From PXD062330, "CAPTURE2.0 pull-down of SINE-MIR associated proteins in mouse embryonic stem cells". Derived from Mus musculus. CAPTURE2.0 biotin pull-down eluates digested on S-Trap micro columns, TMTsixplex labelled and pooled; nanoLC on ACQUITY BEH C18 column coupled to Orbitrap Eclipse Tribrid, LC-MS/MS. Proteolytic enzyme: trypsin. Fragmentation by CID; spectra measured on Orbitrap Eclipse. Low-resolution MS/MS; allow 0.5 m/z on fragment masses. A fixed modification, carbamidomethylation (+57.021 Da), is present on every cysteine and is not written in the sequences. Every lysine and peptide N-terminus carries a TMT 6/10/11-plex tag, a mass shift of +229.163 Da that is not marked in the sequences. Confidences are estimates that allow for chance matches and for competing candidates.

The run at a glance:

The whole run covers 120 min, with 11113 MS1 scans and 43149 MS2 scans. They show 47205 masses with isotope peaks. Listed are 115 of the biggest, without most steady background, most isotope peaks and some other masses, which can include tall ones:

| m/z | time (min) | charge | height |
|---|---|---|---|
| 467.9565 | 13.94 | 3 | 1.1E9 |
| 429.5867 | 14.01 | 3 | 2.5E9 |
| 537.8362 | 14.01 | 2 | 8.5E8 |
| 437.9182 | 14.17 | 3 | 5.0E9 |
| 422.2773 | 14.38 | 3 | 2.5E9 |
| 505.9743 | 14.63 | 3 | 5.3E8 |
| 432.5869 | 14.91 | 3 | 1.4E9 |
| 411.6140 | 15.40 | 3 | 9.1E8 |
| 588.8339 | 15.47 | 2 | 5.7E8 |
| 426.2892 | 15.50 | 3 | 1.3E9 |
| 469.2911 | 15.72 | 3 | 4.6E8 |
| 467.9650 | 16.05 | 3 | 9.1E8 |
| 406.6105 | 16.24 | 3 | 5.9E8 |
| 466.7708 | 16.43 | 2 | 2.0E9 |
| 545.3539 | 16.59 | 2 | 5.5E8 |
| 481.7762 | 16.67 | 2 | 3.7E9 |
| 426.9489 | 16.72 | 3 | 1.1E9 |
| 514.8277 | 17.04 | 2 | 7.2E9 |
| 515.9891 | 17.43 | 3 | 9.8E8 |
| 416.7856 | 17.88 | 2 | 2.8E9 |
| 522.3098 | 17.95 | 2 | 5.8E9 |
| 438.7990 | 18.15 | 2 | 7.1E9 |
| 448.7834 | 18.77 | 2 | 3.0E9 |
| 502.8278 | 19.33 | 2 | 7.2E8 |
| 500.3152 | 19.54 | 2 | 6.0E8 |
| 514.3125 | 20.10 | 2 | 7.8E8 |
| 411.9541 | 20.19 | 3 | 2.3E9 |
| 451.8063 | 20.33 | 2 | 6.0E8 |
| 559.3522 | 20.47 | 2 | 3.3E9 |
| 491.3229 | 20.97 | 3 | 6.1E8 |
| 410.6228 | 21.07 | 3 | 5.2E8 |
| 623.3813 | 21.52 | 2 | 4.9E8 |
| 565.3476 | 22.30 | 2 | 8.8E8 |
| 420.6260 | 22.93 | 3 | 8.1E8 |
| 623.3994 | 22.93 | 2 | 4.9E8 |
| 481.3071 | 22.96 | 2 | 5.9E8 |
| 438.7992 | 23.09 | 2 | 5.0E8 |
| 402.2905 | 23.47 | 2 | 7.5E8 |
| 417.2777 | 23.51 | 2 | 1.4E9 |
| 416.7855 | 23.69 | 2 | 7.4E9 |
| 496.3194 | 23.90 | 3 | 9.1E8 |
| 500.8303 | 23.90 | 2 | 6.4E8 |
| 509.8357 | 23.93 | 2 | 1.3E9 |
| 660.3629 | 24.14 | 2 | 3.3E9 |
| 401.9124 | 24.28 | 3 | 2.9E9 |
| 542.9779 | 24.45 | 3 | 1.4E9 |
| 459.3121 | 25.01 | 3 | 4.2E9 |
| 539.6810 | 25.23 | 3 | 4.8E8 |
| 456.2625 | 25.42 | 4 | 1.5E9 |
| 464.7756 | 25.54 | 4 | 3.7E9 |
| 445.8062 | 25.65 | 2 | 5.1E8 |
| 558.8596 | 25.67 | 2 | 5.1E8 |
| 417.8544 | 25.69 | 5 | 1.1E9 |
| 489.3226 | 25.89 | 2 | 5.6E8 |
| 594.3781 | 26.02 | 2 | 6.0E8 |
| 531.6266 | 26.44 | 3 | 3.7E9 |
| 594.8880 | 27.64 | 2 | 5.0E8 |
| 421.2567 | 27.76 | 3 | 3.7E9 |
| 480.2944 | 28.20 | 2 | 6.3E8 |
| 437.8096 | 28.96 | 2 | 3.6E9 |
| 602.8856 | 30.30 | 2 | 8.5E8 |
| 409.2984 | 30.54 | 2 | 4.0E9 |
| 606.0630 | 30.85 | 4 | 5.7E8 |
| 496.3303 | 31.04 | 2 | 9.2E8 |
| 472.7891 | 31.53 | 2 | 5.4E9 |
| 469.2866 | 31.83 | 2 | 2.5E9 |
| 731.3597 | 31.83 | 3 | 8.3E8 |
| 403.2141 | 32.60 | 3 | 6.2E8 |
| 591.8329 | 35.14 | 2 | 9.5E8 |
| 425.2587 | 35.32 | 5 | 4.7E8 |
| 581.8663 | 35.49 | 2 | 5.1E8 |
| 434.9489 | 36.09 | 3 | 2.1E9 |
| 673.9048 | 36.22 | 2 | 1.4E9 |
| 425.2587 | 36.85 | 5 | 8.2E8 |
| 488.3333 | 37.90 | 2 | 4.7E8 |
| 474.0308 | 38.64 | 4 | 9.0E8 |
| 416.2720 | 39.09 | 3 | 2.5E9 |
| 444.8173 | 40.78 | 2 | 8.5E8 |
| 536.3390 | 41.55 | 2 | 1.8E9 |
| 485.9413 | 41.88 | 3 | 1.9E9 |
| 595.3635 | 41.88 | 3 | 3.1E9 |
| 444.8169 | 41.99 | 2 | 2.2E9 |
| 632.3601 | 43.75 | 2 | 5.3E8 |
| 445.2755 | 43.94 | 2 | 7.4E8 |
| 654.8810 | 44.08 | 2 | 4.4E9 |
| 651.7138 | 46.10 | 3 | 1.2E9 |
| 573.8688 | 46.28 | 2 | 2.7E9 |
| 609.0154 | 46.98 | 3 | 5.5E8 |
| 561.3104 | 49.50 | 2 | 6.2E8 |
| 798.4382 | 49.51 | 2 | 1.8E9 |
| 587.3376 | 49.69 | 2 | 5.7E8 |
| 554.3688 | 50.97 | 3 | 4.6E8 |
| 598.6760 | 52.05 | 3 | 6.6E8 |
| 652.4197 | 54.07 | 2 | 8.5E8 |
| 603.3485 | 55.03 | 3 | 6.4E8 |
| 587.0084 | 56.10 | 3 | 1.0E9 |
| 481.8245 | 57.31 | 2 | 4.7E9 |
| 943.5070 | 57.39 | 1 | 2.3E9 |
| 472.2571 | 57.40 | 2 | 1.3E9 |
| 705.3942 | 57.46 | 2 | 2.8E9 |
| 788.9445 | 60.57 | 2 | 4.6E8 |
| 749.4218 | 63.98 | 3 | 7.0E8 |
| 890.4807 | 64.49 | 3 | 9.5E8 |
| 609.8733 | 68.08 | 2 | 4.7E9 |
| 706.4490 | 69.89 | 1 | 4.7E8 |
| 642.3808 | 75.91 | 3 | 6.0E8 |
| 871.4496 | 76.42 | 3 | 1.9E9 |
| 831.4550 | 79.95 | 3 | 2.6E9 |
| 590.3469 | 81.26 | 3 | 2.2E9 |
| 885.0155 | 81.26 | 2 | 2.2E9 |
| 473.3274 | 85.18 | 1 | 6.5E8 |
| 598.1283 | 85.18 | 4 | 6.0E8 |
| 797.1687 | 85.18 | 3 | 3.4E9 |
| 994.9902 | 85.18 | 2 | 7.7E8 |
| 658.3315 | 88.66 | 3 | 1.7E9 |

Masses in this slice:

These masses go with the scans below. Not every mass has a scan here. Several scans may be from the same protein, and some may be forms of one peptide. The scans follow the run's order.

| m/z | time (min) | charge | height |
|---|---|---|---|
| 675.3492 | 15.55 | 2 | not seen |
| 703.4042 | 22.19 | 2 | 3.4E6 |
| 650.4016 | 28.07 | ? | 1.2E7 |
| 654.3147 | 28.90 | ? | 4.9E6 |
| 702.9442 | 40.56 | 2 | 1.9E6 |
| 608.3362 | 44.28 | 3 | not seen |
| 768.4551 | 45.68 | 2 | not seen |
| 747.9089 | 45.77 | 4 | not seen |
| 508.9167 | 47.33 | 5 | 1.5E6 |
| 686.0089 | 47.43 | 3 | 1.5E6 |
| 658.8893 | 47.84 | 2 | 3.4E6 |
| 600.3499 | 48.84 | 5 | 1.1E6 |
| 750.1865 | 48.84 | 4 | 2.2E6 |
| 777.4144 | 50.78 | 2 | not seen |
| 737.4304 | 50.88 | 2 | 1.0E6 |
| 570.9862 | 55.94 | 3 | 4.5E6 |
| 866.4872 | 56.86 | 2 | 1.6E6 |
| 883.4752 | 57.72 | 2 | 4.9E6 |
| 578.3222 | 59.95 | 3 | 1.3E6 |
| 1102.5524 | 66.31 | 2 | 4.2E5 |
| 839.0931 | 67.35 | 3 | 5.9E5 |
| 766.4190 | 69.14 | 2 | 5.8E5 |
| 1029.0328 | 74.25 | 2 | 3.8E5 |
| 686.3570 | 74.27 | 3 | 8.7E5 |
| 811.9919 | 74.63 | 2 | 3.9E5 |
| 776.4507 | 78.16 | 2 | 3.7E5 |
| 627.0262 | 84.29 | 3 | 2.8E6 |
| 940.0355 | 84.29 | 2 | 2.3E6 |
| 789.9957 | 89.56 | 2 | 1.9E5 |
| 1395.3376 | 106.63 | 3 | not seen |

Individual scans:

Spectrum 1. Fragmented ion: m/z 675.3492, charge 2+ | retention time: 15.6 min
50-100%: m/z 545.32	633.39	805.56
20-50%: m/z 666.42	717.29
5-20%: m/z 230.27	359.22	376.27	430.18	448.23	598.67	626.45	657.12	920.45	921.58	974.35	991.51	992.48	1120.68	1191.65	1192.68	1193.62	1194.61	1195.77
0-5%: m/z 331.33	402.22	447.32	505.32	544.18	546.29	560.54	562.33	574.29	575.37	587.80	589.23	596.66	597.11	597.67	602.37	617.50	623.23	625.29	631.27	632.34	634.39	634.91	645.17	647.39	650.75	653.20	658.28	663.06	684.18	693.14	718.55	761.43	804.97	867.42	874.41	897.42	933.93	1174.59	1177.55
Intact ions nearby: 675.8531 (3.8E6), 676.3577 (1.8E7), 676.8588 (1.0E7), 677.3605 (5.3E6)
Annotated peaks: 376.27: y1 +K, 505.32: y2 +E, 562.33: y3 +G, 633.39: y4 +A, 805.56: y6 +GD, 920.45: y7 +N[+0.9840], 991.51: y8 +A, 359.22: b1 +E, 430.18: b2 +A, 545.32: b3 +N[+0.9840], 602.37: b4 +G, 717.29: b5 +D, 974.35: b8 +AGE, 331.33: a1, 402.22: a2, 574.29: a4, 666.42: prec-H2O++, 546.29: b3 isotope, 634.39: y4 isotope, 921.58: y7 isotope, 992.48: y8 isotope
Peptide: EAN[+0.9840]GDAGEK (99%)

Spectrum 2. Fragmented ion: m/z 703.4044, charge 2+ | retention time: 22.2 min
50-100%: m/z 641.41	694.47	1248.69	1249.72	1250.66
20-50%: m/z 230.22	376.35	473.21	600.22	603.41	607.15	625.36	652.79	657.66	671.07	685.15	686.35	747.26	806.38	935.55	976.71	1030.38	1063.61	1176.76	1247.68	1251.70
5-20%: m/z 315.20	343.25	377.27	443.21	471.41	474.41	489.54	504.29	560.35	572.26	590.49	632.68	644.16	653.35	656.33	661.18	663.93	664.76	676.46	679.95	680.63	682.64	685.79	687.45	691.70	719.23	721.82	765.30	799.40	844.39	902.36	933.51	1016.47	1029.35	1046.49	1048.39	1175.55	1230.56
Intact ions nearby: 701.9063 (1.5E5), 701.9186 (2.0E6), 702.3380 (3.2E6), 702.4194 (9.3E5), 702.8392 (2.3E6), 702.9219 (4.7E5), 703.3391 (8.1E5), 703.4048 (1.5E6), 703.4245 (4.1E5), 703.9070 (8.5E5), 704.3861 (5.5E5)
Annotated peaks: 376.35: y1 +K, 504.29: y2 +Q, 719.23: y4 +SQ, 806.38: y5 +S, 935.55: y6 +E, 1063.61: y7 +Q, 343.25: b1 +L, 471.41: b2 +Q, 600.22: b3 +E, 902.36: b6 +SSQ, 1030.38: b7 +Q, 1046.49: y7-NH3, 315.20: a1, 443.21: a2, 572.26: a3, 694.47: prec-H2O++, 377.27: y1 isotope
Peptide: LQESSQQK (99%)

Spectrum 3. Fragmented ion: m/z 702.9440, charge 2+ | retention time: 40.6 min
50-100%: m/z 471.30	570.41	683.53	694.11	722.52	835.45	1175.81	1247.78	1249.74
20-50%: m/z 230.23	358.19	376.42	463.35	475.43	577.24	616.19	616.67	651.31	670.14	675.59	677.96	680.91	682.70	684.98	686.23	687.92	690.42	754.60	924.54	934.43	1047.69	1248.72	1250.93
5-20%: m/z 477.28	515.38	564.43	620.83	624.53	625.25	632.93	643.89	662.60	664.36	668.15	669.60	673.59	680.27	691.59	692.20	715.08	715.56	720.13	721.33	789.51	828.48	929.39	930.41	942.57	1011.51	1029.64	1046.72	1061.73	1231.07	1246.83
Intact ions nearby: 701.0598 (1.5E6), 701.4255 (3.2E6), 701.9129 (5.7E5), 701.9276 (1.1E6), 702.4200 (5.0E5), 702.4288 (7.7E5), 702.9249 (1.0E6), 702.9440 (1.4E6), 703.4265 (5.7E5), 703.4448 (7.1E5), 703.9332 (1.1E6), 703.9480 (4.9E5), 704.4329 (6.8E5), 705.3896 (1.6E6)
Annotated peaks: 376.42: y1 +K, 463.35: y2 +S, 564.43: y3 +T, 651.31: y4 +S, 722.52: y5 +A, 835.45: y6 +I, 934.43: y7 +V, 1047.69: y8 +I, 358.19: b1 +Q, 471.30: b2 +I, 570.41: b3 +V, 683.53: b4 +I, 754.60: b5 +A, 942.57: b7 +ST, 1029.64: b8 +S, 924.54: b7-H2O, 1011.51: b8-H2O, 694.11: prec-H2O++
Peptide: QIVIASTSK (99%)

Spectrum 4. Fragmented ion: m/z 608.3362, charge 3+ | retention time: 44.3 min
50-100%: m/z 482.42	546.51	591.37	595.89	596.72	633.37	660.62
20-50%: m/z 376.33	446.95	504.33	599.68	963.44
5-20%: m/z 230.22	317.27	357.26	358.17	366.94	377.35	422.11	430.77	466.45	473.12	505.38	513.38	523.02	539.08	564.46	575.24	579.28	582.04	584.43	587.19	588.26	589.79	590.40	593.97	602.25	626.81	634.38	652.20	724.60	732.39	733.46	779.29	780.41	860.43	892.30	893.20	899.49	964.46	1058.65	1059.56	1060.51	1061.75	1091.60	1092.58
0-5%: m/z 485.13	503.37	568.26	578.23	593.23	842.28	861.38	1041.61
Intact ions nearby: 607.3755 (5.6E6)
Annotated peaks: 376.33: y1 +K, 504.33: y2 +Q, 633.37: y3 +E, 732.39: y4 +V, 366.94: y4++, 860.43: y5 +Q, 430.77: y5++, 466.45: y6++ +A, 523.02: y7++ +L, 779.29: b4, 892.30: b5 +L, 446.95: b5++, 963.44: b6 +A, 482.42: b6++, 1091.60: b7 +Q, 546.51: b7++, 595.89: b8++ +V, 660.62: b9++ +E, 724.60: b10++ or y10-NH3++, 377.35: y1 isotope, 505.38: y2 isotope, 634.38: y3 isotope, 861.38: y5 isotope, 893.20: b5 isotope, 964.46: b6 isotope, 1092.58: b7 isotope
Peptide: EEYQLAQVEQK (99%)

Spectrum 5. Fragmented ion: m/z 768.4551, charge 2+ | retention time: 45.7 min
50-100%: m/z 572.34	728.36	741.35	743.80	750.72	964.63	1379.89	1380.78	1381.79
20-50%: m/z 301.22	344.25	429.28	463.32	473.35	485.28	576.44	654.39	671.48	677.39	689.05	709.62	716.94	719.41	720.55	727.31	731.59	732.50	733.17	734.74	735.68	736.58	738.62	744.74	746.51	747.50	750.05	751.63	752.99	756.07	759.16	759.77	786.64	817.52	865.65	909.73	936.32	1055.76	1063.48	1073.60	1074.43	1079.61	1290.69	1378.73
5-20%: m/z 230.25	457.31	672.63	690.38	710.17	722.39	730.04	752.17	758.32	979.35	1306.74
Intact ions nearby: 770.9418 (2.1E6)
Annotated peaks: 463.32: y2 +SK, 576.44: y3 +I, 677.39: y4 +T, 865.65: y6 +ST, 964.63: y7 +V, 1079.61: y8 +D, 344.25: b1 +N, 457.31: b2 +I, 572.34: b3 +D, 671.48: b4 +V, 758.32: b5 +S, 1073.60: b8 +TTI, 654.39: b4-NH3, 429.28: a2, 759.77: prec-H2O++, 672.63: b4 isotope
Peptide: NIDVSTTISK (99%)

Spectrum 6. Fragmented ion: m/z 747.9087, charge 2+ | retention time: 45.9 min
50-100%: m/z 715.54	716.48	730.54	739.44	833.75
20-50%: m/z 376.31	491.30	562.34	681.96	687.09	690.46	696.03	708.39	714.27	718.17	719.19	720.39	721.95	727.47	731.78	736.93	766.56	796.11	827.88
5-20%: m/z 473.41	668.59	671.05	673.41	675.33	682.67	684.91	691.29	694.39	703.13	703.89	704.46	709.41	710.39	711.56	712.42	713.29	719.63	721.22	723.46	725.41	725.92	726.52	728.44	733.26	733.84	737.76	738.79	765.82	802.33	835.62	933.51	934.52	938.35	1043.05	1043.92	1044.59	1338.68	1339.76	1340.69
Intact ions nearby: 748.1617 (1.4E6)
Annotated peaks: 376.31: y1 +K, 690.46: b4, 673.41: b4-NH3, 562.34: b3 or y2, 933.51: y5 or b6, 691.29: b4 isotope
Peptide: QFGQQDWK (60%); alternatively anything else (40%)

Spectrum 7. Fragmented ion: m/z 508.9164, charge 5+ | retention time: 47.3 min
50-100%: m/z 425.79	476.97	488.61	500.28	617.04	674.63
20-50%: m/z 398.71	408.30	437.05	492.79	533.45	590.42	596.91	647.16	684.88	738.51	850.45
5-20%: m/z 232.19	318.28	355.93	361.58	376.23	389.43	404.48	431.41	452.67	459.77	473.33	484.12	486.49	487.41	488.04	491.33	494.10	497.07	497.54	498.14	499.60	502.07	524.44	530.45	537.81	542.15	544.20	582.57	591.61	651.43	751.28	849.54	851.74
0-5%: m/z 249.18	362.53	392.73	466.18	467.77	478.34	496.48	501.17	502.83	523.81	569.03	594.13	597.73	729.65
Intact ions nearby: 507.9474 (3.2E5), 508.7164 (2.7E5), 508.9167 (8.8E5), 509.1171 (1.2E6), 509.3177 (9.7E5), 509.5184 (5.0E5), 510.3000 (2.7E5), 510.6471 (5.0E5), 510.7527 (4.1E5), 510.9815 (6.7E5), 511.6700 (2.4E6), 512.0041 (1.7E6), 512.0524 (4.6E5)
Annotated peaks: 376.23: y1 +K, 590.42: y3 +LT, 617.04: y7++, 674.63: y8++ +N[+0.9840], 738.51: y9++ +Q, 492.79: y9+++, 530.45: y10+++ +L, 408.30: b3++ +IKD, 476.97: b4++ +H, 533.45: b5++ +L, 437.05: b7+++ +QN[+0.9840], 591.61: y3 isotope
Peptide: IKDHLQN[+0.9840]GKLDLTK (95%)

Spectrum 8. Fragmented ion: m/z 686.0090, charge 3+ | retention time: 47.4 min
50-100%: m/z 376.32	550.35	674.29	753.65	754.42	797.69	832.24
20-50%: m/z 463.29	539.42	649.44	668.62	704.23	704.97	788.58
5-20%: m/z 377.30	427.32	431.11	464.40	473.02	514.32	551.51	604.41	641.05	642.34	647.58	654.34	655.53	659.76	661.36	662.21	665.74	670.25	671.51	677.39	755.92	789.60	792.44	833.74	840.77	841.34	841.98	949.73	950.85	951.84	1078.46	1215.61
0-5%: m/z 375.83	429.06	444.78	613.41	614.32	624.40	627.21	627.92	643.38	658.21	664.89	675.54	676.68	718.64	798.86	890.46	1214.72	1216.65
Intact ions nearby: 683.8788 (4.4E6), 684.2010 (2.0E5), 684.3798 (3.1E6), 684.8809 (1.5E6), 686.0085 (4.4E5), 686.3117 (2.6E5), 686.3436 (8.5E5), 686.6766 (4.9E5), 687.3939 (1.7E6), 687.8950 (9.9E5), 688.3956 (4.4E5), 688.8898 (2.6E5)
Annotated peaks: 376.32: y1 +K, 463.29: y2 +S, 550.35: y3 +S, 649.44: y4 +V, 890.46: b6, 1078.46: b8 +GM, 604.41: b9++ +E, 668.62: b10++ +E, 704.23: b11++ +A, 753.65: b12++ +V, 797.69: b13++ +S, 841.34: b14++ +S, 642.34: b4-H2O, 659.76: b10-H2O++, 788.58: b13-H2O++, 832.24: b14-H2O++, 377.30: y1 isotope, 464.40: y2 isotope, 551.51: y3 isotope, 643.38: b4-H2O isotope
Peptide: TEEATEGMEEAVSSK (99%)

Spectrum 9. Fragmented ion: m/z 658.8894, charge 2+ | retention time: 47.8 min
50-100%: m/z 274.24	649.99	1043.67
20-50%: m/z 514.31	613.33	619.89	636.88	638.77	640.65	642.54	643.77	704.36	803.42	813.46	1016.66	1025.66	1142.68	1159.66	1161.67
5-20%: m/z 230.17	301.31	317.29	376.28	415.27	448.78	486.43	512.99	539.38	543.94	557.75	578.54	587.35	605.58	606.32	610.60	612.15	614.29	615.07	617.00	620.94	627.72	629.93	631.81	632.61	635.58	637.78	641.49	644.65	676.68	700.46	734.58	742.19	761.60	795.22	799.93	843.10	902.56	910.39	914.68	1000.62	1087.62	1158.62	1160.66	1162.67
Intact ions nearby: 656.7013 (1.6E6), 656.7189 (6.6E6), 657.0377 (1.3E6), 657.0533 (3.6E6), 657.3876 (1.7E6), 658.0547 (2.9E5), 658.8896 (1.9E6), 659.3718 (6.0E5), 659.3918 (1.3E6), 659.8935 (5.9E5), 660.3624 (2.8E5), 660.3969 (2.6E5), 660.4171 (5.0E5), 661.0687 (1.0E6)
Annotated peaks: 274.24: y2 +VR, 704.36: y6, 803.42: y7 +V, 902.56: y8 +V, 1016.66: y9 +N, 301.31: b1 +A, 415.27: b2 +N, 514.31: b3 +V, 613.33: b4 +V, 700.46: b5 +S, 813.46: b6 +L, 914.68: b7 +T, 1043.67: b8 +E, 1142.68: b9 +V, 1025.66: b8-H2O, 649.99: prec-H2O++, 614.29: b4 isotope
Peptide: ANVVSLTEVR (99%)

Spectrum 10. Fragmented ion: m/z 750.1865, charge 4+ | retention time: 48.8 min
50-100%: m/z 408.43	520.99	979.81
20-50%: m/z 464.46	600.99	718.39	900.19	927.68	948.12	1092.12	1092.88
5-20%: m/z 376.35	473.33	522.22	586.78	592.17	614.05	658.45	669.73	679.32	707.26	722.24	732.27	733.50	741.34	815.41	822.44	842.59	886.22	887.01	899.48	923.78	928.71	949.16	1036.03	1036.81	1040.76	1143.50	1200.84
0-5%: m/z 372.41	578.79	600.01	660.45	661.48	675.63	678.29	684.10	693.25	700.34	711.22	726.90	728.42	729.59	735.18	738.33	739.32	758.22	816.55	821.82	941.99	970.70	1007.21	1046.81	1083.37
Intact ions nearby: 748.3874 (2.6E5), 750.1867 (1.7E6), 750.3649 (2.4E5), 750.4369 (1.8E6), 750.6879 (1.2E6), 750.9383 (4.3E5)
Annotated peaks: 376.35: y1 +K, 473.33: y2 +P, 927.68: y4 +PK, 464.46: y4++, 1040.76: y5 +I, 520.99: y5++, 614.05: y7++ +AD, 899.48: y12++, 1007.21: y14++ +SQ, 1092.12: y16++ +GL, 815.41: b3 +LKN[+0.9840], 408.43: b3++, 1200.84: b7, 600.99: b7++, 979.81: b14++, 1036.03: b15++ +I, 886.22: y18+++ or b12++, 816.55: b3 isotope, 928.71: y4 isotope
Peptide: LKN[+0.9840]GLSQPSEEEADIPKPK (98%)

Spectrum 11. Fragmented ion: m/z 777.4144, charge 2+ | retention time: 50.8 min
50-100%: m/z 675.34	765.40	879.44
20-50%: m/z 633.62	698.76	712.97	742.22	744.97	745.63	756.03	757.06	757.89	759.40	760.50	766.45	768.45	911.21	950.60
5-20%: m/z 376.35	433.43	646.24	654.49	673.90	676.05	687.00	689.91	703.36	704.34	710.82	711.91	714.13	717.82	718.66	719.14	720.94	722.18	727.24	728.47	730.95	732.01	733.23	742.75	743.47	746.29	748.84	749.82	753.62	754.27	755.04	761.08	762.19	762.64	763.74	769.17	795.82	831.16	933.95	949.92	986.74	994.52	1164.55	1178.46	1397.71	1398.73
Annotated peaks: 376.35: y1 +K, 879.44: y5, 994.52: y6 +D, 1164.55: y8 +AV, 675.34: b4, 1178.46: b8, 765.40: y4-NH3, 768.45: prec-H2O++, 766.45: y4-NH3 isotope
Peptide: CAVDPMFQK (90%)

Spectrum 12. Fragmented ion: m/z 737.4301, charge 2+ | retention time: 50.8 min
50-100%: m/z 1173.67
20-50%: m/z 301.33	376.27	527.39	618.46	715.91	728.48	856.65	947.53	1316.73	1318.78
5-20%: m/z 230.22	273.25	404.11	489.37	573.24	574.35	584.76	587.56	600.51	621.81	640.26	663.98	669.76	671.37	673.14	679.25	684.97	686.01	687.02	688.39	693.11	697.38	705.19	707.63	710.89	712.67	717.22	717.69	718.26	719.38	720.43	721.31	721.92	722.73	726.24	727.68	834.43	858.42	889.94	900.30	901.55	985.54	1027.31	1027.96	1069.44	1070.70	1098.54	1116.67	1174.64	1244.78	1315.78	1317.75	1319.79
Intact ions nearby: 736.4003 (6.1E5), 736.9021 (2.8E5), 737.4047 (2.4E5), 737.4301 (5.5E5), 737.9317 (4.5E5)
Annotated peaks: 376.27: y1 +K, 489.37: y2 +L, 618.46: y3 +E, 834.43: y5 +TD, 947.53: y6 +L, 1173.67: y8 +PE, 587.56: y8++, 301.33: b1 +A, 527.39: b3 +PE, 640.26: b4 +L, 856.65: b6 +TD, 985.54: b7 +E, 1098.54: b8 +L, 600.51: y3-H2O, 273.25: a1, 728.48: prec-H2O++, 1174.64: y8 isotope
Peptide: APELTDELK (99%)

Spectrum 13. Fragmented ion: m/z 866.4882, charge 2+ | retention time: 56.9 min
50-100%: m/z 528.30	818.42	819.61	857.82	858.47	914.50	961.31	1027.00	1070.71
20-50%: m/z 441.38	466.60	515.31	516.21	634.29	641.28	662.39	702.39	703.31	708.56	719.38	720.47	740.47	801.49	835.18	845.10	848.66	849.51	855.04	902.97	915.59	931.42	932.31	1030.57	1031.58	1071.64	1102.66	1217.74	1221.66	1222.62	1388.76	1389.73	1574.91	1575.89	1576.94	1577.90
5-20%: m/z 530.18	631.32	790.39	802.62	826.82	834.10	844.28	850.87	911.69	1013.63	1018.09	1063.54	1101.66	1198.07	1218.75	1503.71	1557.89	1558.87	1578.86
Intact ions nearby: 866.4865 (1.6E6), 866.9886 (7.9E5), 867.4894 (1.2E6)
Annotated peaks: 530.18: y5, 631.32: y6 +T, 702.39: y7 +A, 801.49: y8 +V, 914.50: y9 +L, 1013.63: y10 +V, 1070.71: y11 +G, 1217.74: y12 +F, 1388.76: y14 +GN, 515.31: b3 +NGN, 662.39: b4 +F, 719.38: b5 +G, 818.42: b6 +V, 931.42: b7 +L, 1030.57: b8 +V, 1101.66: b9 +A, 1557.89: b14, 634.29: a4, 790.39: a6, 857.82: prec-H2O++, 858.47: prec-NH3++, 703.31: y7 isotope, 802.62: y8 isotope, 915.59: y9 isotope, 932.31: b7 isotope, 1031.58: b8 isotope, 1071.64: y11 isotope, 1218.75: y12 isotope, 1558.87: b14 isotope
Peptide: NGNFGVLVATNVAAR (99%)

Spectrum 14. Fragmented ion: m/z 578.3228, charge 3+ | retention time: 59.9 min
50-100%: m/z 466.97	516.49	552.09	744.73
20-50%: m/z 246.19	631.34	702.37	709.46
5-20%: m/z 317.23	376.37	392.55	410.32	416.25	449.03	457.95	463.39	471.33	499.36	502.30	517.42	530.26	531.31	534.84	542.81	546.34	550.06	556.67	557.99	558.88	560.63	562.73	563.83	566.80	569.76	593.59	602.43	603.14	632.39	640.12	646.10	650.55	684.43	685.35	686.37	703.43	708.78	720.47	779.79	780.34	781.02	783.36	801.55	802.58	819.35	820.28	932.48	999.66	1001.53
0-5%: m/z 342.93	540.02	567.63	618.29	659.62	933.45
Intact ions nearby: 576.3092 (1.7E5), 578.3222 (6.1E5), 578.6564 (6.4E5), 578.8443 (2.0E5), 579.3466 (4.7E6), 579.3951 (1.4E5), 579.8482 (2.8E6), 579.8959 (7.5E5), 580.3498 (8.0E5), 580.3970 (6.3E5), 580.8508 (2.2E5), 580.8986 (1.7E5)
Compared with scan 13, this peptide measures about 0.98 Da heavier. Shared peaks include that scan's y5, y6, y7 and y8.
Annotated peaks: 246.19: y2 +AR, 317.23: y3 +A, 416.25: y4 +V, 530.26: y5 +N, 631.34: y6 +T, 702.37: y7 +A, 801.55: y8 +V, 720.47: b5, 819.35: b6 +V, 932.48: b7 +L, 466.97: b7++, 516.49: b8++ +V, 552.09: b9++ +A, 602.43: b10++ +T, 708.78: b12++ +NV, 744.73: b13++ +A, 779.79: b14++ +A, 542.81: b9-H2O++, 650.55: b11-H2O++, 457.95: y9++ or b7-H2O++, 531.31: y5 isotope, 632.39: y6 isotope, 703.43: y7 isotope, 802.58: y8 isotope, 933.45: b7 isotope
Peptide: N[+0.9840]GNFGVLVATNVAAR (65%); alternatively NGN[+0.9840]FGVLVATNVAAR (30%)
The site of the modification is ambiguous.

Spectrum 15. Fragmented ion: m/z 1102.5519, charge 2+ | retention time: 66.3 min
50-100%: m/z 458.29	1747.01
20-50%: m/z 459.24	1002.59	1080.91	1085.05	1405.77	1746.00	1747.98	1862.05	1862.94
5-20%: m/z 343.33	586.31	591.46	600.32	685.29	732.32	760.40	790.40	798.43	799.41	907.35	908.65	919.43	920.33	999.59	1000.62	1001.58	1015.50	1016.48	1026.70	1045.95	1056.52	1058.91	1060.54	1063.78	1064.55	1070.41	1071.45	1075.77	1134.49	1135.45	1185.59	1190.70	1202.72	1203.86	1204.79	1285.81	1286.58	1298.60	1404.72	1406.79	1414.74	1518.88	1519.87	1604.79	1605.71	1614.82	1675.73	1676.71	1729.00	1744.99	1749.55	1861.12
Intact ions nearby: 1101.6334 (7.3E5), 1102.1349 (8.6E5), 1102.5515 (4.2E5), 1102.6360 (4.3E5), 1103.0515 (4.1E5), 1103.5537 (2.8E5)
Annotated peaks: 919.43: y8, 1134.49: y11 +GGT, 1604.79: y14 +CFY, 1675.73: y15 +A, 1862.05: y17 +SV, 343.33: b1 +L, 600.32: b4 +SVA, 760.40: b5 +C, 907.35: b6 +F, 1070.41: b7 +Y, 1285.81: b10 +GGT, 1060.54: y10-NH3, 732.32: a5, 1071.45: b7 isotope, 1135.45: y11 isotope, 1676.71: y15 isotope, 1862.94: y17 isotope
Peptide: LSVACFYGGTPYGGQIER (90%)

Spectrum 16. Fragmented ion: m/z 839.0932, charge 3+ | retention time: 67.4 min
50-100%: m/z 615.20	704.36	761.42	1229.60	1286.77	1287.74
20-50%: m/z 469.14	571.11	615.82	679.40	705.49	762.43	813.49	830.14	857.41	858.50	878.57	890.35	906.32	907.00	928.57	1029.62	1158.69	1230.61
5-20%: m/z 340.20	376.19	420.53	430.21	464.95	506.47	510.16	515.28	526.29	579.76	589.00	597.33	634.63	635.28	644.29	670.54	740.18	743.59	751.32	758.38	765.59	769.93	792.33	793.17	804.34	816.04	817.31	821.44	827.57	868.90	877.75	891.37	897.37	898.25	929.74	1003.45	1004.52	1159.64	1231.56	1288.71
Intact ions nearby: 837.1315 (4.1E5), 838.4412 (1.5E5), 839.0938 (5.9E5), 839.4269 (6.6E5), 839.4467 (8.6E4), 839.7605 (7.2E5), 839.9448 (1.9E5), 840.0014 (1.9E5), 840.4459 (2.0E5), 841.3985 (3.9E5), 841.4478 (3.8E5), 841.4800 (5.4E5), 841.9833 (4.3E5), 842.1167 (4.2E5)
Annotated peaks: 510.16: y4, 704.36: y6 +PP, 761.42: y7 +G, 890.35: y8 +E, 1229.60: y11 +PEL, 615.20: y11++, 679.40: y12++ +Q, 830.14: y15++ +ATE, 758.38: b4, 857.41: b5 +V, 928.57: b6 +A, 1029.62: b7 +T, 1158.69: b8 +E, 1286.77: b9 +Q, 813.49: b12++ +PEL, 526.29: b2-H2O, 1003.45: y9 or b16++, 705.49: y6 isotope, 762.43: y7 isotope, 858.50: b5 isotope, 891.37: y8 isotope, 929.74: b6 isotope, 1159.64: b8 isotope, 1230.61: y11 isotope, 1287.74: b9 isotope
Peptide: WQLTVATEQPELEGPPDGYR (99%)

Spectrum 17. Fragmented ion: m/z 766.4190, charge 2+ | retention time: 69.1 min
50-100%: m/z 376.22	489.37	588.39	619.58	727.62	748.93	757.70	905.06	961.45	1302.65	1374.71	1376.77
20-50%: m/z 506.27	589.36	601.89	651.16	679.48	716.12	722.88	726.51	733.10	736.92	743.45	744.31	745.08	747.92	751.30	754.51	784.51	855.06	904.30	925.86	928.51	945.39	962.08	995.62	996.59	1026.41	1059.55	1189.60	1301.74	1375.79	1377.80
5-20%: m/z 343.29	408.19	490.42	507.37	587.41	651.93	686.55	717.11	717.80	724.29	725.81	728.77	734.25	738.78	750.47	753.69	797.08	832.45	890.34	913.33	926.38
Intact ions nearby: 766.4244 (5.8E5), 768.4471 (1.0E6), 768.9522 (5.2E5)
Annotated peaks: 376.22: y1 +K, 727.62: y4 +FFG, 928.51: y6 +SN, 1059.55: y7 +M, 757.70: prec-H2O++, 728.77: y4 isotope
Peptide: GSVMSNFFGK (90%)

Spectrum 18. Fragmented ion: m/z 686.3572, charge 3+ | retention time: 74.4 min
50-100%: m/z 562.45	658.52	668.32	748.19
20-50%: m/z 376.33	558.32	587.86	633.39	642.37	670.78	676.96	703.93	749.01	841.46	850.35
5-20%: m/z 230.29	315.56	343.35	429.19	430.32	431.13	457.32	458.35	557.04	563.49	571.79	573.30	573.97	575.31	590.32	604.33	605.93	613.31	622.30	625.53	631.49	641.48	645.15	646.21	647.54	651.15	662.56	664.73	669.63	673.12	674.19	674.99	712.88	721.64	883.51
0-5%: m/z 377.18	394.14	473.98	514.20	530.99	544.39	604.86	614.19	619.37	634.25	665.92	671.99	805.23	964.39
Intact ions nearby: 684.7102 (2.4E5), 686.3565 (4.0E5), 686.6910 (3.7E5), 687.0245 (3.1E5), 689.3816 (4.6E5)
Annotated peaks: 376.33: y1 +K, 562.45: y2 +W, 633.39: y3 +A, 883.51: y5 +SY, 604.33: y8++ +PNI, 590.32: b3 +CSI, 850.35: b5 +EM, 587.86: b8++ +PNI, 631.49: b9++ +S, 712.88: b10++ +Y, 748.19: b11++ +A, 841.46: b12++ +W, 544.39: y2-H2O, 622.30: b9-H2O++, 703.93: b10-H2O++, 377.18: y1 isotope, 563.49: y2 isotope, 634.25: y3 isotope
Peptide: CSIEMPNISYAWK (90%)

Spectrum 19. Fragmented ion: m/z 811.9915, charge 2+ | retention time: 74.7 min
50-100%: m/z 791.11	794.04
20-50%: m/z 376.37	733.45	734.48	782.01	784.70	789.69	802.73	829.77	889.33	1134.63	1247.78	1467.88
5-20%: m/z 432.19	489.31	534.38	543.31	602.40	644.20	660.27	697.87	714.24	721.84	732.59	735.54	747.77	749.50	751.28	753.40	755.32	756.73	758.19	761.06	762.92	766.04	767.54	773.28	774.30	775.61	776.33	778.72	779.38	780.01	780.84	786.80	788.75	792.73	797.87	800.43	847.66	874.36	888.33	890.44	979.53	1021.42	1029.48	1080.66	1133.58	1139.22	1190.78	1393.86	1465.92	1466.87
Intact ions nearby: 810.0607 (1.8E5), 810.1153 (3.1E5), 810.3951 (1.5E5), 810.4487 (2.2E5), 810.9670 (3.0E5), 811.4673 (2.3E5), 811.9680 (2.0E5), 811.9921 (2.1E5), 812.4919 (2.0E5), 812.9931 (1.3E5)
Annotated peaks: 376.37: y1 +K, 489.31: y2 +L, 602.40: y3 +L, 749.50: y4 +F, 979.53: y6 +TE, 1080.66: y7 +T, 543.31: b3 +ALE, 874.36: b6 +TTE, 1021.42: b7 +F, 1134.63: b8 +L, 1247.78: b9 +L, 802.73: prec-H2O++
Peptide: ALETTEFLLK (99%)

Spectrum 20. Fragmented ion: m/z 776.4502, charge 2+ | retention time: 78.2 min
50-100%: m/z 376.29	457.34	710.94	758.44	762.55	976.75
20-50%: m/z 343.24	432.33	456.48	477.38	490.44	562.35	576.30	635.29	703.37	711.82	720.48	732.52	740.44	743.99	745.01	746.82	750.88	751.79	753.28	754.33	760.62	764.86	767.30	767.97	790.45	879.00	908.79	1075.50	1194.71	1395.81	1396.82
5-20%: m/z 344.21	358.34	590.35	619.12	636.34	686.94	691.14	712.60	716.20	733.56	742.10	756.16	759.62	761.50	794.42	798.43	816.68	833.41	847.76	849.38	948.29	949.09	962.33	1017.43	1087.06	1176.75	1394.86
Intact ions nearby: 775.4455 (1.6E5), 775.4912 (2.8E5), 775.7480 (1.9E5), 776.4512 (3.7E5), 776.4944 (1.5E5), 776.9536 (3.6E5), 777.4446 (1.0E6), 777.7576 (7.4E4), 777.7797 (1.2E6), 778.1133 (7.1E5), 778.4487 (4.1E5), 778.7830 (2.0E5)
Annotated peaks: 376.29: y1 +K, 477.38: y2 +T, 590.35: y3 +L, 790.45: y5 +SL, 976.75: y6 +W, 1194.71: y8 +SM, 576.30: b3 +QSM, 762.55: b4 +W, 849.38: b5 +S, 1075.50: b7 +LL, 358.34: b1 or y1-H2O, 1176.75: b8 or y8-H2O, 767.30: prec-H2O++
Peptide: QSMWSLLTK (99%)

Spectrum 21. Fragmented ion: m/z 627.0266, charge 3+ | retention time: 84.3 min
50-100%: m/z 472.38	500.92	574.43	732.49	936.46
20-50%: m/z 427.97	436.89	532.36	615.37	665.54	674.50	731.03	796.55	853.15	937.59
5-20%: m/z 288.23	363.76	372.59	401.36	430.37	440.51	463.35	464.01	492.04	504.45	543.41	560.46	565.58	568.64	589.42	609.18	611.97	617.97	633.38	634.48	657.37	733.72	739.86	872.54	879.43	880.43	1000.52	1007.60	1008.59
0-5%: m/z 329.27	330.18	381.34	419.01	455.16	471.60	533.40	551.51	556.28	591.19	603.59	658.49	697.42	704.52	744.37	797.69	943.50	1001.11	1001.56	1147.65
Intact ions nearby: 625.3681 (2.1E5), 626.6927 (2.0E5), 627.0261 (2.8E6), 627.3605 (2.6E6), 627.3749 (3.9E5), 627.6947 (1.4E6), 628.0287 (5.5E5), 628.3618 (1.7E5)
Annotated peaks: 288.23: y2 +LR, 401.36: y3 +I, 532.36: y4 +M, 633.38: y5 +T, 732.49: y6 +V, 879.43: y7 +F, 440.51: y7++, 936.46: y8 +G, 1007.60: y9 +A, 504.45: y9++, 611.97: y11++ +SQ, 430.37: b2 +SL, 543.41: b3 +I, 657.37: b4 +N, 744.37: b5 +S, 872.54: b6 +Q, 436.89: b6++, 943.50: b7 +A, 472.38: b7++, 1000.52: b8 +G, 500.92: b8++, 1147.65: b9 +F, 574.43: b9++, 674.50: b11++ +VT, 739.86: b12++ +M, 796.55: b13++ +I, 853.15: b14++ +L, 463.35: b7-H2O++, 492.04: b8-H2O++, 565.58: b9-H2O++, 665.54: b11-H2O++, 731.03: b12-H2O++, 533.40: y4 isotope, 634.48: y5 isotope, 658.49: b4 isotope, 880.43: y7 isotope, 937.59: y8 isotope, 1008.59: y9 isotope
Peptide: SLINSQAGFVTMILR (99%)

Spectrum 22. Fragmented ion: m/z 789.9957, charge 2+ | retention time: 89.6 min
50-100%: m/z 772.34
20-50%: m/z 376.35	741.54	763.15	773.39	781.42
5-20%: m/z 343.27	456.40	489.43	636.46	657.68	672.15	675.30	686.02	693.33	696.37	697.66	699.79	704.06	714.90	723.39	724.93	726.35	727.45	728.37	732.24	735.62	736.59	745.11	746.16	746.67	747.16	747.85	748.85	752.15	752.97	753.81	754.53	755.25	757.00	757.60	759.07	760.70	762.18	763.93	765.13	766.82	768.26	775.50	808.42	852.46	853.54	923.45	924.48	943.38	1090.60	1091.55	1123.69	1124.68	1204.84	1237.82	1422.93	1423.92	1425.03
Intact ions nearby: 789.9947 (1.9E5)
Annotated peaks: 376.35: y1 +K, 489.43: y2 +L, 636.46: y3 +F, 852.46: y5 +SE, 923.45: y6 +A, 1123.69: y8 +SL, 343.27: b1 +L, 456.40: b2 +L, 727.45: b5 +SLA, 1090.60: b8 +SEF
Peptide: LLSLASEFLK (99%)

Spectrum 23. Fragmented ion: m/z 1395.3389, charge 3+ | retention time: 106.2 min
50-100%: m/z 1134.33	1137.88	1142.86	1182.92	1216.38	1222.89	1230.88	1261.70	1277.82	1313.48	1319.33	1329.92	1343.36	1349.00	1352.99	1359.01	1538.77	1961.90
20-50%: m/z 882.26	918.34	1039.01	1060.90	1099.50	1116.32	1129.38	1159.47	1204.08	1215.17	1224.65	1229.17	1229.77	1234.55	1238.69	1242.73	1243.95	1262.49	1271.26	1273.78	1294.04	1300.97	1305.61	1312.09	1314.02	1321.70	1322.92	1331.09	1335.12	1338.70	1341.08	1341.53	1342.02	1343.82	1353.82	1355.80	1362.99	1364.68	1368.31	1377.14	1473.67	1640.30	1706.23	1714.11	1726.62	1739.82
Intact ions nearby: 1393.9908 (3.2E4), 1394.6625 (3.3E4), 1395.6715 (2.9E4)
Annotated peaks: none made
Peptide: not identified

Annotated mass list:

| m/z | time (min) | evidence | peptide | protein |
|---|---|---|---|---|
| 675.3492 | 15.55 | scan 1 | EAN[+0.9840]GDAGEK | Ddx21 |
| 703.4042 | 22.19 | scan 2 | LQESSQQK | Dnttip2 |
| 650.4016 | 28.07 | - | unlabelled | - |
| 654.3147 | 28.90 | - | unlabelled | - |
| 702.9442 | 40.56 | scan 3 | QIVIASTSK | Dnttip2 |
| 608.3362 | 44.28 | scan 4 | EEYQLAQVEQK | Ddx21 |
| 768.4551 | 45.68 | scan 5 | NIDVSTTISK | Ncaph |
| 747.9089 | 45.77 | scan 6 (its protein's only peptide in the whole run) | QFGQQDWK (uncertain) | Mybl2, if the peptide is right (rests on one peptide) |
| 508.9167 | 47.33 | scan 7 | IKDHLQN[+0.9840]GKLDLTK | Ddx21 |
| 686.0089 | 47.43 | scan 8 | TEEATEGMEEAVSSK | Ddx21 |
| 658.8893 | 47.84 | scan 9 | ANVVSLTEVR | Dnttip2 |
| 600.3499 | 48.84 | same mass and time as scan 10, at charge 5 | LKN[+0.9840]GLSQPSEEEADIPKPK | Ddx21 |
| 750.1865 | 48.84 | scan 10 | LKN[+0.9840]GLSQPSEEEADIPKPK | Ddx21 |
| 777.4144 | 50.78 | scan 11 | CAVDPMFQK | Ncaph |
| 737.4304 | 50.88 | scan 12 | APELTDELK | Dnttip2 |
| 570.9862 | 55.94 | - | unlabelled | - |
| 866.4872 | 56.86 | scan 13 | NGNFGVLVATNVAAR | Ddx21 |
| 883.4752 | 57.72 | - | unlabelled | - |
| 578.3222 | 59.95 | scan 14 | N[+0.9840]GNFGVLVATNVAAR (site uncertain) | Ddx21 |
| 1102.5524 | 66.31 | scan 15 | LSVACFYGGTPYGGQIER | Ddx21 |
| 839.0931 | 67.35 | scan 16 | WQLTVATEQPELEGPPDGYR | Ddx21 |
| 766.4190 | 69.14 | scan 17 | GSVMSNFFGK | Pold3 |
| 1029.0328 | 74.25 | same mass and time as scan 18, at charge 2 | CSIEMPNISYAWK | Ddx21 |
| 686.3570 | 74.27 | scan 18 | CSIEMPNISYAWK | Ddx21 |
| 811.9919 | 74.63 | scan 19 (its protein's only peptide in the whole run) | ALETTEFLLK | Firrm (rests on one peptide) |
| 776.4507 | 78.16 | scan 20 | QSMWSLLTK | Ncaph |
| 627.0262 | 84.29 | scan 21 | SLINSQAGFVTMILR | Ddx21 |
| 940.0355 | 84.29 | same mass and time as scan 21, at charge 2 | SLINSQAGFVTMILR | Ddx21 |
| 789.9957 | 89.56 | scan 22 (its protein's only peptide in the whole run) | LLSLASEFLK | Kif14 (rests on one peptide) |
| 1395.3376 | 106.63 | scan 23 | unlabelled | - |

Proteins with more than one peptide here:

- Scans 1, 4, 7, 8, 10, 13, 14, 15, 16, 18 and 21: 10 peptides of Nucleolar RNA helicase 2 (Ddx21, Q9JIK5). These scans cover residues 40-54, 135-143, 147-165, 359-376, 391-404, 557-571, 617-627, 700-727 and 775-794 of its 851 residues.
- Scans 2, 3, 9 and 12: 4 peptides of Deoxynucleotidyltransferase terminal-interacting protein 2 (Dnttip2, Q8R2M2). These scans cover residues 13-20, 103-111, 285-294 and 652-660 of its 758 residues.
- Scans 5, 11 and 20: 3 peptides of Condensin complex subunit 2 (Ncaph, Q8C156). These scans cover residues 87-96, 233-241 and 639-647 of its 731 residues.